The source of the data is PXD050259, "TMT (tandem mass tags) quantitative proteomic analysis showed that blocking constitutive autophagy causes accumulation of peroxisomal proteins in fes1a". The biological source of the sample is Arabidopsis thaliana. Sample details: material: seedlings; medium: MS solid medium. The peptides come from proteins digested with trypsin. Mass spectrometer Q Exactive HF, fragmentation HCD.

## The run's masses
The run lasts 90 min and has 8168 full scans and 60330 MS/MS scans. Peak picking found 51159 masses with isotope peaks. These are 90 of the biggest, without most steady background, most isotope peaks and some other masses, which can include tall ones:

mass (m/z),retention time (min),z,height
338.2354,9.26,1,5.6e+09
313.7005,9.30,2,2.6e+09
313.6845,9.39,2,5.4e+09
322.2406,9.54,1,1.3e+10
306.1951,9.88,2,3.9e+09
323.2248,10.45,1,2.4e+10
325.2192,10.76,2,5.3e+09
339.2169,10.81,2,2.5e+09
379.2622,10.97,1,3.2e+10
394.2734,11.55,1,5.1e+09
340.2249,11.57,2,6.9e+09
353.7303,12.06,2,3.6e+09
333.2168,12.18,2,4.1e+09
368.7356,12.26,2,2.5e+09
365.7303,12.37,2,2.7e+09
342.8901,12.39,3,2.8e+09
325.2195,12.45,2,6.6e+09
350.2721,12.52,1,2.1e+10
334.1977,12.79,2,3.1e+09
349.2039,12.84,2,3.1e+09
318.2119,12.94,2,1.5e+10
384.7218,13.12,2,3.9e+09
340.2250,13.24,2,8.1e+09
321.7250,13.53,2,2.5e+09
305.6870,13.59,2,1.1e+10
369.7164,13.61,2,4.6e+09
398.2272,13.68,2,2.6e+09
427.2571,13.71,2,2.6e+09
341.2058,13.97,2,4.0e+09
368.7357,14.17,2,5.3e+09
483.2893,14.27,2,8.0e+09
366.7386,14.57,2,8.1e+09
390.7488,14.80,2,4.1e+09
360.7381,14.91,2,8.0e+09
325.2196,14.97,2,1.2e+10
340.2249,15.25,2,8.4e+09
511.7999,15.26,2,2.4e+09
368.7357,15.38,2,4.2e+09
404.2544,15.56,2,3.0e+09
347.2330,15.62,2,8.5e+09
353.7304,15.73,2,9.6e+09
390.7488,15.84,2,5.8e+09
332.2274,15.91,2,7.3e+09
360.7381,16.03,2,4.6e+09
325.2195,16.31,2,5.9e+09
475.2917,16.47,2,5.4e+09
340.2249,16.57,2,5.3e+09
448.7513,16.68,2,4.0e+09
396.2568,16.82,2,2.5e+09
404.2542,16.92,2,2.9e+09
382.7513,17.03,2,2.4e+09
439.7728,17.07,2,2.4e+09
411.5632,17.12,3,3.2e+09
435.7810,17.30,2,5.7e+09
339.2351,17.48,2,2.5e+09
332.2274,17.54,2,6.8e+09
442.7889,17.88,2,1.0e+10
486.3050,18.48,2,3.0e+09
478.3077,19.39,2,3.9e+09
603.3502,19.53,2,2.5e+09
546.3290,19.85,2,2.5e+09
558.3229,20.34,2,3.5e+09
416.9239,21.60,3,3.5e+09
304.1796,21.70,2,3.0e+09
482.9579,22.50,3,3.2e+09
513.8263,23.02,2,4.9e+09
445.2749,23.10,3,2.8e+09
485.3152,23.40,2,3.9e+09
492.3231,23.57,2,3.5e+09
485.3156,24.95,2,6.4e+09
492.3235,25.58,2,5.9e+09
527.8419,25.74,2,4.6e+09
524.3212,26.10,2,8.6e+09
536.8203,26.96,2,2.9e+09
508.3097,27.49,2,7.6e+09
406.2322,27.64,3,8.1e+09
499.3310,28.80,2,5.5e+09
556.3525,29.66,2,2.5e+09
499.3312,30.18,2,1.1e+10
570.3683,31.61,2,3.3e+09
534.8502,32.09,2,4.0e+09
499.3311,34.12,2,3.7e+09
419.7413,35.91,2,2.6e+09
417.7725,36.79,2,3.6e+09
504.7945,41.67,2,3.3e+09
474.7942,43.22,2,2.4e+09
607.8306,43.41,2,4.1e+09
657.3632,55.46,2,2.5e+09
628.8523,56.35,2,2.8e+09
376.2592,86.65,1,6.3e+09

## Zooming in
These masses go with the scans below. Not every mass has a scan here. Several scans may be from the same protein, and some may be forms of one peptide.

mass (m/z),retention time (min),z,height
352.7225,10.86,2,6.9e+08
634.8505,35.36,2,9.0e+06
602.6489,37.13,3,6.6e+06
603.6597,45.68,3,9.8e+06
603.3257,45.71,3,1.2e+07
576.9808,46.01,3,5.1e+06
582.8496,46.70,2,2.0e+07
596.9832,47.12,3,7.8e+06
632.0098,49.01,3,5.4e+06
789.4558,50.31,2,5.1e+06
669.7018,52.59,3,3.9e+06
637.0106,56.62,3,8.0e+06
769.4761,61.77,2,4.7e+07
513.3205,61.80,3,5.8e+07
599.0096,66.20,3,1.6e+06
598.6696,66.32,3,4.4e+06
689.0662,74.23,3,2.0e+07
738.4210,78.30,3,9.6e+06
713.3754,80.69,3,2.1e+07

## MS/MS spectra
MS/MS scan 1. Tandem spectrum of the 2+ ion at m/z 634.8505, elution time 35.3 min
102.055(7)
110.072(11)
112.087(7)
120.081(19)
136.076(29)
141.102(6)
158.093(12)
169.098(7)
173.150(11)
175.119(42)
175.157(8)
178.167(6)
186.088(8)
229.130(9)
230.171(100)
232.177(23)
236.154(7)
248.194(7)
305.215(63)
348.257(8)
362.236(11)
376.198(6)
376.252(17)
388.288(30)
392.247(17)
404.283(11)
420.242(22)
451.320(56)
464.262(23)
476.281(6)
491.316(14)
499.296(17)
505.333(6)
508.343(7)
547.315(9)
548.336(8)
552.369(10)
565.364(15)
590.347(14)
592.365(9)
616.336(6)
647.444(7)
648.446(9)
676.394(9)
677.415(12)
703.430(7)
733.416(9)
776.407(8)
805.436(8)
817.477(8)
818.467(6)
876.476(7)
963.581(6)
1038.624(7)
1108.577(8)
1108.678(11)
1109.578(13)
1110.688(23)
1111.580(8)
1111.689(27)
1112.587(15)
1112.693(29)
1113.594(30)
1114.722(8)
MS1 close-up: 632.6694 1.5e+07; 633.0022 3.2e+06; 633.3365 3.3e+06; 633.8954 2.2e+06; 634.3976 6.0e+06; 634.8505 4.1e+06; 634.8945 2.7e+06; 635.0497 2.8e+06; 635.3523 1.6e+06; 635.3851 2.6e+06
Shortlist: {"[+304.2071]-SVGQEAFAR": "99%"}
Fragment assignments: whole tag at 305.215; y1 at 175.119; y4 at 464.262; imm(F) at 120.081; b1 at 392.247; b2 at 491.316; y1-NH3 at 158.093; y2-NH3 at 229.130; b4 at 676.394; b3 at 548.336; b5 at 805.436; b6 at 876.476; imm(R-NH3) at 112.087; imm(E) at 102.055; y3-NH3 at 376.198

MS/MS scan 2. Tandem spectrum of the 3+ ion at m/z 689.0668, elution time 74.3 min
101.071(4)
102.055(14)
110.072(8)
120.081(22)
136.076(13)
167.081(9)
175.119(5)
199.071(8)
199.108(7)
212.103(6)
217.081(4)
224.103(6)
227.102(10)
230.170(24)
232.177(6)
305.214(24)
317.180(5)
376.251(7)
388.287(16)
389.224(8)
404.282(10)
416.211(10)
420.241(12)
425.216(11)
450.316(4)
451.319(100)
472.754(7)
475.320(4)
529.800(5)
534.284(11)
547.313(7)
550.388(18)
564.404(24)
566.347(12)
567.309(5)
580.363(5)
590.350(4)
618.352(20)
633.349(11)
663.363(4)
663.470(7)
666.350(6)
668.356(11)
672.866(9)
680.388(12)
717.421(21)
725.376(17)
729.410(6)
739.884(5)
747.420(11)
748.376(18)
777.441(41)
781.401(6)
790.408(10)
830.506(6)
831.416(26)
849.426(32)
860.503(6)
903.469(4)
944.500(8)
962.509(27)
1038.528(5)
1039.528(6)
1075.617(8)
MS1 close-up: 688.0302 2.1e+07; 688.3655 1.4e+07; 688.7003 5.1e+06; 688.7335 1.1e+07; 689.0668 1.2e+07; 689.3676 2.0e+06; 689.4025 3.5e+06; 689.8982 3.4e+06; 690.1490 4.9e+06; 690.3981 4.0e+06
Shortlist: {"[+304.2071]-DNVDTLIVIPNDK[+304.2071] isolated at M+1": "99%"}
Fragment assignments: y1 at 451.319; y4 at 777.441; b5 at 849.426; b6 at 962.509; b5-H2O at 831.416; whole tag at 305.214; b4 at 748.376; y2 at 566.347; b1 at 420.241; y3 at 680.388; b2 at 534.284; b3 at 633.349; y4^2 at 389.224; b6-H2O at 944.500; internal DT-H2O at 199.071; internal PN at 212.103; internal DT at 217.081; y3-NH3 at 663.363

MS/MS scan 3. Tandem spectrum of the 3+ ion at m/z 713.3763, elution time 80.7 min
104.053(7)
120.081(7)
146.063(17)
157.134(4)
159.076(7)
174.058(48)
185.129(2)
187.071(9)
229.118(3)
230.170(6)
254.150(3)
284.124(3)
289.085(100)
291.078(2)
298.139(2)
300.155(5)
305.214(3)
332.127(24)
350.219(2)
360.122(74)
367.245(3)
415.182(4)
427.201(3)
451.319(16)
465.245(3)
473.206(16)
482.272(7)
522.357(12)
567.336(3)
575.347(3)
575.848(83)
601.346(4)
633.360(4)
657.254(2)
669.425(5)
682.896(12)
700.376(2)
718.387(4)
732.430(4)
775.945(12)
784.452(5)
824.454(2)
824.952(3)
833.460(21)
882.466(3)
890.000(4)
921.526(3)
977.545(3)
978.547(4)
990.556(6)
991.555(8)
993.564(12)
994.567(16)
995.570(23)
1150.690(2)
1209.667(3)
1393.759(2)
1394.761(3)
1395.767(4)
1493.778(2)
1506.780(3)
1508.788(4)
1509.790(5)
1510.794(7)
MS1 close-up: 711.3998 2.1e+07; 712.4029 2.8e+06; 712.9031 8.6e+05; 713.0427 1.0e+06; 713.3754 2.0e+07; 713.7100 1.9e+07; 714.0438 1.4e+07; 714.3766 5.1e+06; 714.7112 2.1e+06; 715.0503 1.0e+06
Shortlist: {"[+42.0106]-MDAIDSVVDPLRDFAK[+304.2071]": "99%"}
Fragment assignments: b2 at 289.085; y7^2 at 575.848; b3 at 360.122; b1 at 174.058; a3 at 332.127; y12^2 at 833.460; a1 at 146.063; y1 at 451.319; b4 at 473.206; y2 at 522.357; y11^2 at 775.945; y9^2 at 682.896; internal DA at 187.071; imm(F) at 120.081; internal DA-CO at 159.076; imm(M) at 104.053; internal DPLR at 482.272; y4 at 784.452; internal DAI at 300.155; y3 at 669.425; internal AI-CO at 157.134; y10^2 at 732.430; y8^2 at 633.360; y13^2 at 890.000; internal DAID at 415.182; y7-NH3^2 at 567.336; whole tag at 305.214; internal ID at 229.118; internal PLR at 367.245; y12-NH3^2 at 824.952; b6-H2O at 657.254; internal AI at 185.129; internal PLRDFA at 700.376; y7 at 1150.690; y12-H2O^2 at 824.454

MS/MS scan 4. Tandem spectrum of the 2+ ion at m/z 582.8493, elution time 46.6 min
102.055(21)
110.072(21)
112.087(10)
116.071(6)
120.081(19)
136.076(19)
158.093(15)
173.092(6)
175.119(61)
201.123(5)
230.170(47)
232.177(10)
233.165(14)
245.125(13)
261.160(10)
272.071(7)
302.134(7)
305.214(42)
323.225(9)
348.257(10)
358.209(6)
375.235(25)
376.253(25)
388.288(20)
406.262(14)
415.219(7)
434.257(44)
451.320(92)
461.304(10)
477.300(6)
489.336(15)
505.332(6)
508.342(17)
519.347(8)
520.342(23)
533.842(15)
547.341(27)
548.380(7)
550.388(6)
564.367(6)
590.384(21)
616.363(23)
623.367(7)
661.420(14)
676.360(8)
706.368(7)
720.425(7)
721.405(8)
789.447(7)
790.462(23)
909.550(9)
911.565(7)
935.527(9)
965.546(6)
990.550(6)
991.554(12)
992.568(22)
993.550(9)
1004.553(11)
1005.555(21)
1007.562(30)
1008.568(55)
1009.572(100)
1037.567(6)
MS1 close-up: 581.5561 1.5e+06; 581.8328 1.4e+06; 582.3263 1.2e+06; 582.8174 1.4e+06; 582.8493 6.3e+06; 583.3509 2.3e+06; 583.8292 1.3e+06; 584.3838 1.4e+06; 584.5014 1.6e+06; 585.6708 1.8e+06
Shortlist: {"[+304.2071]-AITAELSR": "99%"}
Fragment assignments: y1 at 175.119; whole tag at 305.214; y3 at 375.235; b1 at 376.253; b5 at 790.462; imm(E) at 102.055; b3 at 590.384; y1-NH3 at 158.093; b2 at 489.336; b4 at 661.420; y2-NH3 at 245.125; imm(R-NH3) at 112.087; a1 at 348.257; y6 at 676.360; internal TAE at 302.134; y7 at 789.447; internal ITAE at 415.219; y3-NH3 at 358.209

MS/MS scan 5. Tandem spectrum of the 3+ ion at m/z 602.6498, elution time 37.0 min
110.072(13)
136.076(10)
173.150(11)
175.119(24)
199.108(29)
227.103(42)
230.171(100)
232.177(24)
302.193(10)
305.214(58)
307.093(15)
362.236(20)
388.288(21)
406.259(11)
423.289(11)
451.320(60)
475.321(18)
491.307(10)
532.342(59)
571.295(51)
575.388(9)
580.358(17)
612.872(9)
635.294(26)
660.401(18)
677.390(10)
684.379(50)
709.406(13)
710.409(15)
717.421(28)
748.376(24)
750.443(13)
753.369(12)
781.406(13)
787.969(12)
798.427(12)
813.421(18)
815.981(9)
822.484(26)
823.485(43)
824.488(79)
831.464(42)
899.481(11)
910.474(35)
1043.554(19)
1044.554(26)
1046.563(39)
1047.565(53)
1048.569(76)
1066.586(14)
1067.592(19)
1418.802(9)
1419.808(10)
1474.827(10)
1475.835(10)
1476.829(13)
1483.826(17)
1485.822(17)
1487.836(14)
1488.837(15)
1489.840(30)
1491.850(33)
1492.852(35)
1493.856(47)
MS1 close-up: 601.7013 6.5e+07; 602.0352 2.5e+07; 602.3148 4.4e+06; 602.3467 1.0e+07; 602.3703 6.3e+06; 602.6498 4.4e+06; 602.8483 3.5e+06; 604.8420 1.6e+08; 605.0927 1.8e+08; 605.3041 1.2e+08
Shortlist: {"[+304.2071]-GLGAGGNPEIGM[+15.9949]NAAR isolated at M+1": "99%"}
Fragment assignments: b3 at 532.342; whole tag at 305.214; y6-CH4SO at 571.295; y7-CH4SO at 684.379; b7 at 831.464; y9-CH4SO at 910.474; b6 at 717.421; y6 at 635.294; y1 at 175.119; y7 at 748.376; b1 at 362.236; b2 at 475.321; y8-CH4SO at 813.421; b5 at 660.401

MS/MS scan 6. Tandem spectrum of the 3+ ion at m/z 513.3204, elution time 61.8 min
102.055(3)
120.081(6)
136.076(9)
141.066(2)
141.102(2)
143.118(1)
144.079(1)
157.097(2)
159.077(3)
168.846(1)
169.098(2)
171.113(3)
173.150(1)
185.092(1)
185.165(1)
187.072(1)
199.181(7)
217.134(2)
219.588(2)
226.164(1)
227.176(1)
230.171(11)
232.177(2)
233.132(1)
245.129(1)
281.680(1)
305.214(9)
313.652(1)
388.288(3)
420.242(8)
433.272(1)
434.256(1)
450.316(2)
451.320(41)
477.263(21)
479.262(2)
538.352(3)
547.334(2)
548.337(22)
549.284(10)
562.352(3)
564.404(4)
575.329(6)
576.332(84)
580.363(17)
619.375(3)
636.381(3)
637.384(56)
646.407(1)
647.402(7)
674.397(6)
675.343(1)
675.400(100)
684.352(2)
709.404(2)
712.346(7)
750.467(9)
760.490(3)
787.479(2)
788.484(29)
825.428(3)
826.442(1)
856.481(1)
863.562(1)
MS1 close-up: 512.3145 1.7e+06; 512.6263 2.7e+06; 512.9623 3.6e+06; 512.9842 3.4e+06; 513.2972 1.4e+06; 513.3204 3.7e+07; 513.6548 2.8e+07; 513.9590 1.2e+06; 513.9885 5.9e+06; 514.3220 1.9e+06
Shortlist: {"[+304.2071]-DGVVLIGEK[+304.2071]": "99%"}
Fragment assignments: b4 at 675.400; b3 at 576.332; y3 at 637.384; y1 at 451.320; b5 at 788.484; a3 at 548.337; b2 at 477.263; y2 at 580.363; y4 at 750.467; whole tag at 305.214; b1 at 420.242; a4 at 647.402; internal LI-CO at 199.181; y2-H2O at 562.352; a5 at 760.490; y3-H2O at 619.375; internal IG at 171.113; internal GE-CO at 159.077; imm(E) at 102.055; internal GV at 157.097; internal GE at 187.072; y2-H2O^2 at 281.680; y1^2 at 226.164; internal LI at 227.176; internal IG-CO at 143.118

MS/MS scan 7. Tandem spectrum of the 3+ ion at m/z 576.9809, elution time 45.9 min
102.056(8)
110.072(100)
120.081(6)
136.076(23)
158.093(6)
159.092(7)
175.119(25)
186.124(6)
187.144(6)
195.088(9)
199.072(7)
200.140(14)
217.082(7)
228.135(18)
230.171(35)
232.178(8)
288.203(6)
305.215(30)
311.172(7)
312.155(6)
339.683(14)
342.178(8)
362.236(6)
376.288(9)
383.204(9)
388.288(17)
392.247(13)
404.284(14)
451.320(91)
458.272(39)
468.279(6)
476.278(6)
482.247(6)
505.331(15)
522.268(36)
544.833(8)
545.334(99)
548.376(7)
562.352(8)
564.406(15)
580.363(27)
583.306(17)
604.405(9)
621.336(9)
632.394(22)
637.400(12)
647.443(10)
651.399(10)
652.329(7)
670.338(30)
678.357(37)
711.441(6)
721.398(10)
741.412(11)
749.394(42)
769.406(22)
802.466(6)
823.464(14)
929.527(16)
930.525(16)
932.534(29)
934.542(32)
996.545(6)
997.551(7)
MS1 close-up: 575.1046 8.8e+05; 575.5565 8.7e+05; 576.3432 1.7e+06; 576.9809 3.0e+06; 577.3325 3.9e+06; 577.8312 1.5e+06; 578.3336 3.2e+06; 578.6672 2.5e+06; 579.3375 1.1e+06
Shortlist: {"[+304.2071]-GC[+57.0215]VGALDTAEK[+304.2071]": "90%"}
Fragment assignments: y1 at 451.320; b5 at 749.394; b4 at 678.357; b2 at 522.268; whole tag at 305.215; y2 at 580.363; internal VGA at 228.135; y3 at 651.399; a5 at 721.398; b3 at 621.336; y2-H2O at 562.352; imm(E) at 102.056; b1 at 362.236

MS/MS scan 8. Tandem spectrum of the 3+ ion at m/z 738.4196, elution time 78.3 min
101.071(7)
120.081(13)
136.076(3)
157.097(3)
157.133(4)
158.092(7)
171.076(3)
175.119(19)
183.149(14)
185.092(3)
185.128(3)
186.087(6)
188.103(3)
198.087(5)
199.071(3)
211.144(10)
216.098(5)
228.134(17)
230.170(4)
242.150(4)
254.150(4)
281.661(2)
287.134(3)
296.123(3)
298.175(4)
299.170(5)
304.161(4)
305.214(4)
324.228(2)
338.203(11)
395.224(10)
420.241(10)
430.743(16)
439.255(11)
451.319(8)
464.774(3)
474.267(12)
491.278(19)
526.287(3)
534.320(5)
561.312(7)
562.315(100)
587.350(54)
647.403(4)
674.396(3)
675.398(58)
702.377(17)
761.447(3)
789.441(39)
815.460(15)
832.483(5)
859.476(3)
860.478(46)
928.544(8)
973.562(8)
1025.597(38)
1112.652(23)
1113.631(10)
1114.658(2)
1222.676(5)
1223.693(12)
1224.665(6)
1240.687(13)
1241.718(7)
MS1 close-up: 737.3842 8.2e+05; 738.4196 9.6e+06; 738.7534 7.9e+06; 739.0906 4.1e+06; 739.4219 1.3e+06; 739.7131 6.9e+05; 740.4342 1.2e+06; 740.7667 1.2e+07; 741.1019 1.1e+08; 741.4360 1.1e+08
Shortlist: {"[+304.2071]-DAALNAIQSPLLDIGIER": "99%"}
Fragment assignments: b3 at 562.315; b4 at 675.398; y5 at 587.350; b6 at 860.478; b5 at 789.441; y9 at 1025.597; y1 at 175.119; b2 at 491.278; internal LN at 228.134; y6 at 702.377; y7 at 815.460; internal PL-CO at 183.149; y11 at 1240.687; y4 at 474.267; internal PLLD at 439.255; internal PL at 211.144; b1 at 420.241; y8 at 928.544; b7 at 973.562; imm(Q) at 101.071; y1-NH3 at 158.092; internal NA at 186.087; a3 at 534.320; y11-H2O at 1222.676; internal ALN at 299.170; a6 at 832.483; internal QS-H2O at 198.087; internal QS at 216.098; internal AL-CO at 157.133; a4 at 647.403; y2 at 304.161; internal IQ at 242.150; internal SPL at 298.175; whole tag at 305.214; a5 at 761.447; internal SP at 185.092; y2-NH3 at 287.134; internal SP-CO at 157.097; internal AL at 185.128; y8^2 at 464.774; internal QS-CO at 188.103; internal PLL at 324.228

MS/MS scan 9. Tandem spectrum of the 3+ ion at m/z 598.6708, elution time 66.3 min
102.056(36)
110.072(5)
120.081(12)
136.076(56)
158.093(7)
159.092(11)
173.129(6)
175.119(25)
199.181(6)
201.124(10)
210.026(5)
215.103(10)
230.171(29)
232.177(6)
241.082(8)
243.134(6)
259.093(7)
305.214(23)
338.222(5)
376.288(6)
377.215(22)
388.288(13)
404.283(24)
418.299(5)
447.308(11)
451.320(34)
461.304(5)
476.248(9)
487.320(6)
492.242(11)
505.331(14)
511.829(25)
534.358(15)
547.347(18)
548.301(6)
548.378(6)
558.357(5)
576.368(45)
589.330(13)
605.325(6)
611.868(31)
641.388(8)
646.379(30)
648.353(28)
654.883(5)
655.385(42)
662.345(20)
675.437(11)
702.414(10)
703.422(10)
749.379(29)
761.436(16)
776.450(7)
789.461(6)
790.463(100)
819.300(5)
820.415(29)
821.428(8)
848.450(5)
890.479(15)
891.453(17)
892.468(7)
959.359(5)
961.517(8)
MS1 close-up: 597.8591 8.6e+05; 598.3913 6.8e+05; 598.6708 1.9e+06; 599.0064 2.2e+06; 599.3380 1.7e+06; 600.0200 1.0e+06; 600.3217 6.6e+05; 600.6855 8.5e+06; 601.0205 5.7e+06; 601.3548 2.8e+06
Shortlist: {"[+304.2071]-VTAVDLAASGIDTTR": "99%"}
Fragment assignments: b5 at 790.463; b3 at 576.368; y8 at 820.415; y7 at 749.379; y1 at 175.119; b1 at 404.283; whole tag at 305.214; y3 at 377.215; y6 at 662.345; y9 at 891.453; b2 at 505.331; y4 at 492.242; b4 at 675.437; y1-NH3 at 158.093; a3 at 548.378; b2-H2O at 487.320; a1 at 376.288; y5 at 605.325; b3-H2O at 558.357

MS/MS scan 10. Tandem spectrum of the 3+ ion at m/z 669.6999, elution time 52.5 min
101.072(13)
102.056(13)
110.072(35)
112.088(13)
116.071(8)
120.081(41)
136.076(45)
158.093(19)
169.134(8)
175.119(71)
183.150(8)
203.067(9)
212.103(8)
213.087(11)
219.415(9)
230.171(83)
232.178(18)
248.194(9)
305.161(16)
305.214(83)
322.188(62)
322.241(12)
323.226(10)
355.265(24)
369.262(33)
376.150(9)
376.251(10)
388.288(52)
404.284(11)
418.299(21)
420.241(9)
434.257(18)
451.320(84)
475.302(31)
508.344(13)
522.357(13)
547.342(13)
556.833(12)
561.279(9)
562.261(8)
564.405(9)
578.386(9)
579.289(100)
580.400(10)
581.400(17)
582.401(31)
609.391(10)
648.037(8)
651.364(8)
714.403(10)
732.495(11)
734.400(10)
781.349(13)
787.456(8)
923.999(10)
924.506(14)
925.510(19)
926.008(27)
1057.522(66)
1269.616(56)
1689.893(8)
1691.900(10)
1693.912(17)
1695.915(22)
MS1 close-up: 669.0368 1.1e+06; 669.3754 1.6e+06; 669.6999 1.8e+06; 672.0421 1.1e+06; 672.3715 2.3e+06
Shortlist: {"[+304.2071]-K[+304.2071]PDYLSDQEFR isolated at M+1": "99%"}
Fragment assignments: y4 at 579.289; whole tag at 305.214; y1 at 175.119; y2 at 322.188; imm(Y) at 136.076; imm(F) at 120.081; b1^2 at 369.262; b3^2 at 475.302; y1-NH3 at 158.093; y2-NH3 at 305.161; imm(Q) at 101.072; imm(E) at 102.056; y6 at 781.349; imm(R-NH3) at 112.088; b4^2 at 556.833; b7^2 at 714.403; internal PDY at 376.150; y4-H2O at 561.279; y4-NH3 at 562.261

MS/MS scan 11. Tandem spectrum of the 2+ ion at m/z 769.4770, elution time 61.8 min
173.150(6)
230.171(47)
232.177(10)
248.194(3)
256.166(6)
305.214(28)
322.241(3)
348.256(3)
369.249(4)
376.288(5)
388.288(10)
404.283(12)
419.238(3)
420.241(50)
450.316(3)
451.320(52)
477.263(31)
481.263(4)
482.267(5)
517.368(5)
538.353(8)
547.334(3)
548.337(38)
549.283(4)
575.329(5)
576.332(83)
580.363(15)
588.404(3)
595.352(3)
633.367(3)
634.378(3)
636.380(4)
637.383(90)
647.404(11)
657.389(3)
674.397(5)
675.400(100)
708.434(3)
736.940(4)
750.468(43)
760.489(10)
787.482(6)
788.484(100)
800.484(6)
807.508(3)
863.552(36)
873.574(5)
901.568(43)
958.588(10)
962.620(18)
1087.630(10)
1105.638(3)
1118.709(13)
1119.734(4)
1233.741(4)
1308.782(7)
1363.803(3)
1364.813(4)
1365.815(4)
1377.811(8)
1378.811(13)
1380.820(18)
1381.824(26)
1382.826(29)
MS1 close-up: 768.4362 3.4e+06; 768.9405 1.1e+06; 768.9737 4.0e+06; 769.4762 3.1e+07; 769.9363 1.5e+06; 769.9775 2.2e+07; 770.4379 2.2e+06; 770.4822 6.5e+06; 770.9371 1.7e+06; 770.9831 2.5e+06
Same neutral mass as scan 6, at another charge and at about the same time. The peaks in common include scan 6's b2, b3, b4, b5, y1, y2, y3 and y4.
Shortlist: {"[+304.2071]-DGVVLIGEK[+304.2071]": "99%"}
Fragment assignments: b4 at 675.400; b5 at 788.484; y3 at 637.383; b3 at 576.332; y1 at 451.320; b1 at 420.241; b6 at 901.568; y4 at 750.468; a3 at 548.337; y5 at 863.552; b2 at 477.263; whole tag at 305.214; y6 at 962.620; y2 at 580.363; y8 at 1118.709; a4 at 647.404; b8 at 1087.630; a5 at 760.489; b7 at 958.588; internal GVV at 256.166; a6 at 873.574; internal GVVL at 369.249; b4-H2O at 657.389

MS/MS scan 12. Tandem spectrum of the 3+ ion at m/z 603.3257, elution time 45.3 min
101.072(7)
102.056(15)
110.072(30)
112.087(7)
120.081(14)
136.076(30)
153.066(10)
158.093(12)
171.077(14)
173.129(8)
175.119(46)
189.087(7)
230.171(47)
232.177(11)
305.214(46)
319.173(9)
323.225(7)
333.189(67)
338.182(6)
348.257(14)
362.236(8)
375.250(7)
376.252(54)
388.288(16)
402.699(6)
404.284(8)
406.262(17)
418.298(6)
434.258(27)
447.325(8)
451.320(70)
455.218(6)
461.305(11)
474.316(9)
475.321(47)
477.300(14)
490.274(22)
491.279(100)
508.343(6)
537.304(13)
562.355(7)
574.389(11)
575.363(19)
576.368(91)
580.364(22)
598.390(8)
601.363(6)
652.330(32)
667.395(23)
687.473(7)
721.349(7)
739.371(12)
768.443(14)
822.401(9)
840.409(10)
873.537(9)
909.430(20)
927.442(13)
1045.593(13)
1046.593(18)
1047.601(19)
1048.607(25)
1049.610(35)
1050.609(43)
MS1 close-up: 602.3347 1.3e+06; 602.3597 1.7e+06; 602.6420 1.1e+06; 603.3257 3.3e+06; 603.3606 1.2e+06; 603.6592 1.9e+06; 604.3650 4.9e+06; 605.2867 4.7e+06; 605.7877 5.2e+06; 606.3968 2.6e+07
Shortlist: {"[+304.2071]-TMDSTSLTSEK[+304.2071]": "99%"}
Fragment assignments: y1 at 451.320; whole tag at 305.214; b3 at 652.330; y3 at 667.395; y2 at 580.364; b6-H2O at 909.430; b1 at 406.262; imm(E) at 102.056; y4 at 768.443; b6 at 927.442; b2 at 537.304; b5 at 840.409; b5-H2O at 822.401; y2-H2O at 562.355; b4-H2O at 721.349
Probable second peptide in the scan: [+304.2071]-GVLLADGTR [z=2] - y1 at 175.119; y3 at 333.189; b2 at 461.305; b3 at 574.389; b4 at 687.473; b6 at 873.537

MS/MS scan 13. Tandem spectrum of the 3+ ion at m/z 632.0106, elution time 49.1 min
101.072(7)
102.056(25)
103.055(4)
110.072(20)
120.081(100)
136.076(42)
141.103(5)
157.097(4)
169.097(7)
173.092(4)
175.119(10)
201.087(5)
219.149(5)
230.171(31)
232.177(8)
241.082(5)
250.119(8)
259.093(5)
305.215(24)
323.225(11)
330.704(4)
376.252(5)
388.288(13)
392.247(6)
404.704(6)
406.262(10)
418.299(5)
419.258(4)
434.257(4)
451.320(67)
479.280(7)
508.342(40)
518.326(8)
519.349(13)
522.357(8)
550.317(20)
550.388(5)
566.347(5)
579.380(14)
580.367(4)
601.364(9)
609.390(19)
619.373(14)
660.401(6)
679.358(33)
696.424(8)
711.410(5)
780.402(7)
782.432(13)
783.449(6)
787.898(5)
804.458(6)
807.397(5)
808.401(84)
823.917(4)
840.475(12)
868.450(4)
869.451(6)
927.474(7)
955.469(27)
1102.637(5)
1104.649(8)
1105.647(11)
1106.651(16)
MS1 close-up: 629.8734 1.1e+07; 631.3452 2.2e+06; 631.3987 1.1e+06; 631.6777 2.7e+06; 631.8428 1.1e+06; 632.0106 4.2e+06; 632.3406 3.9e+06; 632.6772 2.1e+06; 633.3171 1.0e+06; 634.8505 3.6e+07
Shortlist: {"[+304.2071]-SSAEEFVGSSTGK[+304.2071]": "90%"}
Fragment assignments: imm(F) at 120.081; b5 at 808.401; y1 at 451.320; y2 at 508.342; b4 at 679.358; b6 at 955.469; imm(E) at 102.056; whole tag at 305.215; b3 at 550.317; y3 at 609.390; y6 at 840.475; y4 at 696.424; a6 at 927.474; a5 at 780.402; b2 at 479.280; y5 at 783.449; b1 at 392.247; internal AE at 201.087; internal EE-H2O at 241.082; internal EE at 259.093; internal AE-CO at 173.092; internal VG at 157.097

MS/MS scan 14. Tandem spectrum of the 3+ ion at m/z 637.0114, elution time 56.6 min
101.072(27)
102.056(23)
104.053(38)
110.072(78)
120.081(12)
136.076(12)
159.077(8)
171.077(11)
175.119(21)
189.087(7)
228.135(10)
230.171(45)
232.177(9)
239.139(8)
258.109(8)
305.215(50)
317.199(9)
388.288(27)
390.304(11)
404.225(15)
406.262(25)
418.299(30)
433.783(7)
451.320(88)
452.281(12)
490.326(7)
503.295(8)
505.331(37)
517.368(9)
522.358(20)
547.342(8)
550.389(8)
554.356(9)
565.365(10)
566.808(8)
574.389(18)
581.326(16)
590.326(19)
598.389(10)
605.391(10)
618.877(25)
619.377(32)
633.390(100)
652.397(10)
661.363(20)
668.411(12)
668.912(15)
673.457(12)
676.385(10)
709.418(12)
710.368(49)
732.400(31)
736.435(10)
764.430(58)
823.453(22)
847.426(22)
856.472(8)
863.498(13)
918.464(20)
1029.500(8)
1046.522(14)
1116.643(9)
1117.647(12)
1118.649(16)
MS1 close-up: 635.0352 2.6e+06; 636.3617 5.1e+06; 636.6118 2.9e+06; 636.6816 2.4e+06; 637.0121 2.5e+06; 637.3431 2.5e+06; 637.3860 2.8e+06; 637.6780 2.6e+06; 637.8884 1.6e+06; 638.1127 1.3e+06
Shortlist: {"[+304.2071]-TVQMVQADAASVGATR": "99%"}
Fragment assignments: b3 at 633.390; b4 at 764.430; whole tag at 305.215; imm(M) at 104.053; b2 at 505.331; y8 at 732.400; imm(Q) at 101.072; b1 at 406.262; y9 at 847.426; y1 at 175.119; y10 at 918.464; y7 at 661.363; y6 at 590.326; y4 at 404.225; y11 at 1046.522; b5 at 863.498; a4 at 736.435; a3 at 605.391; internal VGA at 228.135; y5 at 503.295; internal ADA at 258.109; y11-NH3 at 1029.500

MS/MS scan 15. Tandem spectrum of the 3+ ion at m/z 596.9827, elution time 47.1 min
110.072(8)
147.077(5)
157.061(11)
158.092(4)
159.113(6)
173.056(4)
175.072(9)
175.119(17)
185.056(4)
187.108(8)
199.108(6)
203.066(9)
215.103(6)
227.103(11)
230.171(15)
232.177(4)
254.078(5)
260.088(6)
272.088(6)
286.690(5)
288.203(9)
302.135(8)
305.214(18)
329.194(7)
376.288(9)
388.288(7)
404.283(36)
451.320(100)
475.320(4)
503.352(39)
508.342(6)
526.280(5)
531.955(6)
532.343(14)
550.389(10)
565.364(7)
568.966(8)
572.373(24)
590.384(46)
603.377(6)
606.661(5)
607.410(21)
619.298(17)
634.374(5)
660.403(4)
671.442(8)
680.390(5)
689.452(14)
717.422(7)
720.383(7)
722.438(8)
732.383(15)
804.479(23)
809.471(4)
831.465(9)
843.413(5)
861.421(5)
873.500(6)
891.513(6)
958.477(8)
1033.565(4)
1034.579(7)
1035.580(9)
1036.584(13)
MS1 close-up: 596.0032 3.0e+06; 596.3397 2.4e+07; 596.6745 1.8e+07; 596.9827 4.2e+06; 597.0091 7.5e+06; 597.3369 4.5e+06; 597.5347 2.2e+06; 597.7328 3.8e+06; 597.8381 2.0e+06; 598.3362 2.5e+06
Shortlist: {"[+304.2071]-GLGAGGNPEIGMNAAR": "99%"}
Fragment assignments: whole tag at 305.214; y6 at 619.298; y1 at 175.119; y7 at 732.383; b3 at 532.343; b7 at 831.465; y9 at 958.477; b6 at 717.422; b4 at 603.377; y8 at 861.421; y8-H2O at 843.413; y1-NH3 at 158.092; b5 at 660.403; b2 at 475.320
Probable second peptide in the scan: [+304.2071]-VVSVDSSSDGVK[+304.2071] [z=3] - y1 at 451.320; b2 at 503.352; y2 at 550.389; b3 at 590.384; y3 at 607.410; b4 at 689.452; y4 at 722.438; b5 at 804.479; y5 at 809.471; b6 at 891.513

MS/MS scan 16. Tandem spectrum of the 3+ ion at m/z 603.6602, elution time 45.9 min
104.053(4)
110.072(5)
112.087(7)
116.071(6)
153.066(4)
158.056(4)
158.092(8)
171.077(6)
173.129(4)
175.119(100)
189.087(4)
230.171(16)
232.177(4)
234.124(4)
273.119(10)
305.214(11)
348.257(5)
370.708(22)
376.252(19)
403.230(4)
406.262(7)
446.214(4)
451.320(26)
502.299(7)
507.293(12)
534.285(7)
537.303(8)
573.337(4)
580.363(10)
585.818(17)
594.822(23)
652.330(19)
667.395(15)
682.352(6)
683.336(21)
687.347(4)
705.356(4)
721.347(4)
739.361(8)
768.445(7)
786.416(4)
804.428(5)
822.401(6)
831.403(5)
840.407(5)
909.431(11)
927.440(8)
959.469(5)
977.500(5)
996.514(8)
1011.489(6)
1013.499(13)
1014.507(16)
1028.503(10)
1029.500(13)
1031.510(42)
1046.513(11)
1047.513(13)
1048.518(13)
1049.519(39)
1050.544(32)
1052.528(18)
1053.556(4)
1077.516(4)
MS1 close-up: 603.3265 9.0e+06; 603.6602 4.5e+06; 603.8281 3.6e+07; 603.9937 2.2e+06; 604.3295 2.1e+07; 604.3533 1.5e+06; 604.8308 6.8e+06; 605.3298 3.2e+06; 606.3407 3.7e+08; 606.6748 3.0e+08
Shortlist: {"[+304.2071]-TMDSTSLTSEK[+304.2071] isolated at M+1": "99%"}
Fragment assignments: y1 at 451.320; b3 at 652.330; y3 at 667.395; whole tag at 305.214; b6-H2O at 909.431; y2 at 580.363; b4 at 739.361; b6 at 927.440; b2 at 537.303; y4 at 768.445; b1 at 406.262; b5-H2O at 822.401; b5 at 840.407; b4-H2O at 721.347; imm(M) at 104.053

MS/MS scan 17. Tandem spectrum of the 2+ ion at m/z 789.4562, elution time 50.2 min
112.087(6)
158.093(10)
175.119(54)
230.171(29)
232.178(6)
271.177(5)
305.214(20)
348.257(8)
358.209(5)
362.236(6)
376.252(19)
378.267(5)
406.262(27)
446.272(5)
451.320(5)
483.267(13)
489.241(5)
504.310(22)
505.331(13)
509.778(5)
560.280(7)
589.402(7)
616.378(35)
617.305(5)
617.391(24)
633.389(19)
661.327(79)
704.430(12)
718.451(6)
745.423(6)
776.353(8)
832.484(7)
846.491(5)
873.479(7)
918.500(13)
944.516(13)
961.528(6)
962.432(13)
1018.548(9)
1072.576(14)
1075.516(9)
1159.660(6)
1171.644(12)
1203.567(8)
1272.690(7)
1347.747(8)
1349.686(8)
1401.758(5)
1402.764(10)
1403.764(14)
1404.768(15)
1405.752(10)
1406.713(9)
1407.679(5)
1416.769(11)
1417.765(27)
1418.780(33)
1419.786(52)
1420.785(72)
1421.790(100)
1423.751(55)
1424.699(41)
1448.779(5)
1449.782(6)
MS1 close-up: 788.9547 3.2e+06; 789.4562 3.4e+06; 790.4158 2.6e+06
Shortlist: {"[+304.2071]-TVQAQEGLASLR isolated at M+1": "99%"}
Fragment assignments: y1 at 175.119; y6 at 616.378; b1 at 406.262; whole tag at 305.214; b3 at 633.389; y10 at 1072.576; b2 at 505.331; y9 at 944.516; b4 at 704.430; y11 at 1171.644; y1-NH3 at 158.093; b7 at 1018.548; b5 at 832.484; y8 at 873.479; y7 at 745.423; imm(R-NH3) at 112.087; b6 at 961.528; a1 at 378.267; y4 at 446.272; y3-NH3 at 358.209; y2-NH3 at 271.177

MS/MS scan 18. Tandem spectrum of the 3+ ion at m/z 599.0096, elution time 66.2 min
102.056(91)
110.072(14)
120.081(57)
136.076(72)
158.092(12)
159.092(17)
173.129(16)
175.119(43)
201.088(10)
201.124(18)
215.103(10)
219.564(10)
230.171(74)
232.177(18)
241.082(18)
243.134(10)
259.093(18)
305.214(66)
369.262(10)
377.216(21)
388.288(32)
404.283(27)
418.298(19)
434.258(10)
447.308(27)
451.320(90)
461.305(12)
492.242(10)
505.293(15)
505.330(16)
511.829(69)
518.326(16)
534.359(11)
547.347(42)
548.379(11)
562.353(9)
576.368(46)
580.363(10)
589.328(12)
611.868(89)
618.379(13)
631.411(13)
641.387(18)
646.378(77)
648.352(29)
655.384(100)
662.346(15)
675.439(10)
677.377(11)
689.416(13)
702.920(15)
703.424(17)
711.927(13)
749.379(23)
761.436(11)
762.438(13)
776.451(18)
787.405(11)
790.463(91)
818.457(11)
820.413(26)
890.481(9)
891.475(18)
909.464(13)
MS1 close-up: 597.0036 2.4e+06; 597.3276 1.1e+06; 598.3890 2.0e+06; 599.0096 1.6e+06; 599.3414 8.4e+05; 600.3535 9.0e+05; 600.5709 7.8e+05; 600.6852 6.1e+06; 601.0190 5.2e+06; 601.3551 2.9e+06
Shortlist: {"[+304.2071]-VTAVDLAASGIDTTR isolated at M+1": "90%"}
Fragment assignments: b5 at 790.463; whole tag at 305.214; b3 at 576.368; y1 at 175.119; b1 at 404.283; y8 at 820.413; y7 at 749.379; y3 at 377.216; b2 at 505.330; y6 at 662.346; y1-NH3 at 158.092; y4 at 492.242; b4 at 675.439

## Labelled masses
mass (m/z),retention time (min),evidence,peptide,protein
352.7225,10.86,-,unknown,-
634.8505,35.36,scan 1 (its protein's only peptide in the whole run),[+304.2071]-SVGQEAFAR,Gb|AAD20392.1 (Q9FGE0) (rests on one peptide)
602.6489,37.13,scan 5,[+304.2071]-GLGAGGNPEIGM[+15.9949]NAAR isolated at M+1,FTSZ2-1
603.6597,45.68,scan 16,[+304.2071]-TMDSTSLTSEK[+304.2071] isolated at M+1,PAC1
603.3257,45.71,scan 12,[+304.2071]-TMDSTSLTSEK[+304.2071],PAC1
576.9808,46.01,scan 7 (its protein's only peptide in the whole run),[+304.2071]-GC[+57.0215]VGALDTAEK[+304.2071],GAE6 (rests on one peptide)
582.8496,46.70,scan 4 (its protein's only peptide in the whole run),[+304.2071]-AITAELSR,SLH domain-containing protein (Q9LI75) (rests on one peptide)
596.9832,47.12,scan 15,[+304.2071]-GLGAGGNPEIGMNAAR,FTSZ2-1
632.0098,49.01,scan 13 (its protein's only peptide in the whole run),[+304.2071]-SSAEEFVGSSTGK[+304.2071],hypothetical protein (A0A7G2FF98) (rests on one peptide)
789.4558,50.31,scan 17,[+304.2071]-TVQAQEGLASLR isolated at M+1,FTSZ2-1
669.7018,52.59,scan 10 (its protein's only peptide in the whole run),[+304.2071]-K[+304.2071]PDYLSDQEFR isolated at M+1,Gb|AAD20392.1 (Q9FGE0) (rests on one peptide)
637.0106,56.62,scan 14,[+304.2071]-TVQMVQADAASVGATR,FTSZ2-1
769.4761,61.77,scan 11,[+304.2071]-DGVVLIGEK[+304.2071],PAC1
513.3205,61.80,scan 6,[+304.2071]-DGVVLIGEK[+304.2071],PAC1
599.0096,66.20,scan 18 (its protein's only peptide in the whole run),[+304.2071]-VTAVDLAASGIDTTR isolated at M+1,MES1 (rests on one peptide)
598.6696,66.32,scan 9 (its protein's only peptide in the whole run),[+304.2071]-VTAVDLAASGIDTTR,MES1 (rests on one peptide)
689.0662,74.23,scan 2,[+304.2071]-DNVDTLIVIPNDK[+304.2071] isolated at M+1,FTSZ2-1 (or a close relative)
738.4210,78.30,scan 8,[+304.2071]-DAALNAIQSPLLDIGIER,FTSZ2-1 (or a close relative)
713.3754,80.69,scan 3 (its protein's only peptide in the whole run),[+42.0106]-MDAIDSVVDPLRDFAK[+304.2071],SEC61G1 (rests on one peptide)

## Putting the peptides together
- Scans 1 and 10: 2 peptides of Gb|AAD20392.1 (Q9FGE0). These scans cover residues 116-126 and 188-196 of its 735 residues.
- Scans 2, 5, 8, 14, 15 and 17: 5 peptides of Cell division protein FtsZ homolog 2-1, chloroplastic (FTSZ2-1, O82533). These scans cover residues 177-192, 253-277, 348-365 and 434-449 of its 478 residues. 2 of the peptides could also come from a close relative.
- Scans 6, 11, 12 and 16: 2 peptides of Proteasome subunit alpha type-4-A (PAC1, O81148). These scans cover residues 41-49 and 199-209 of its 250 residues.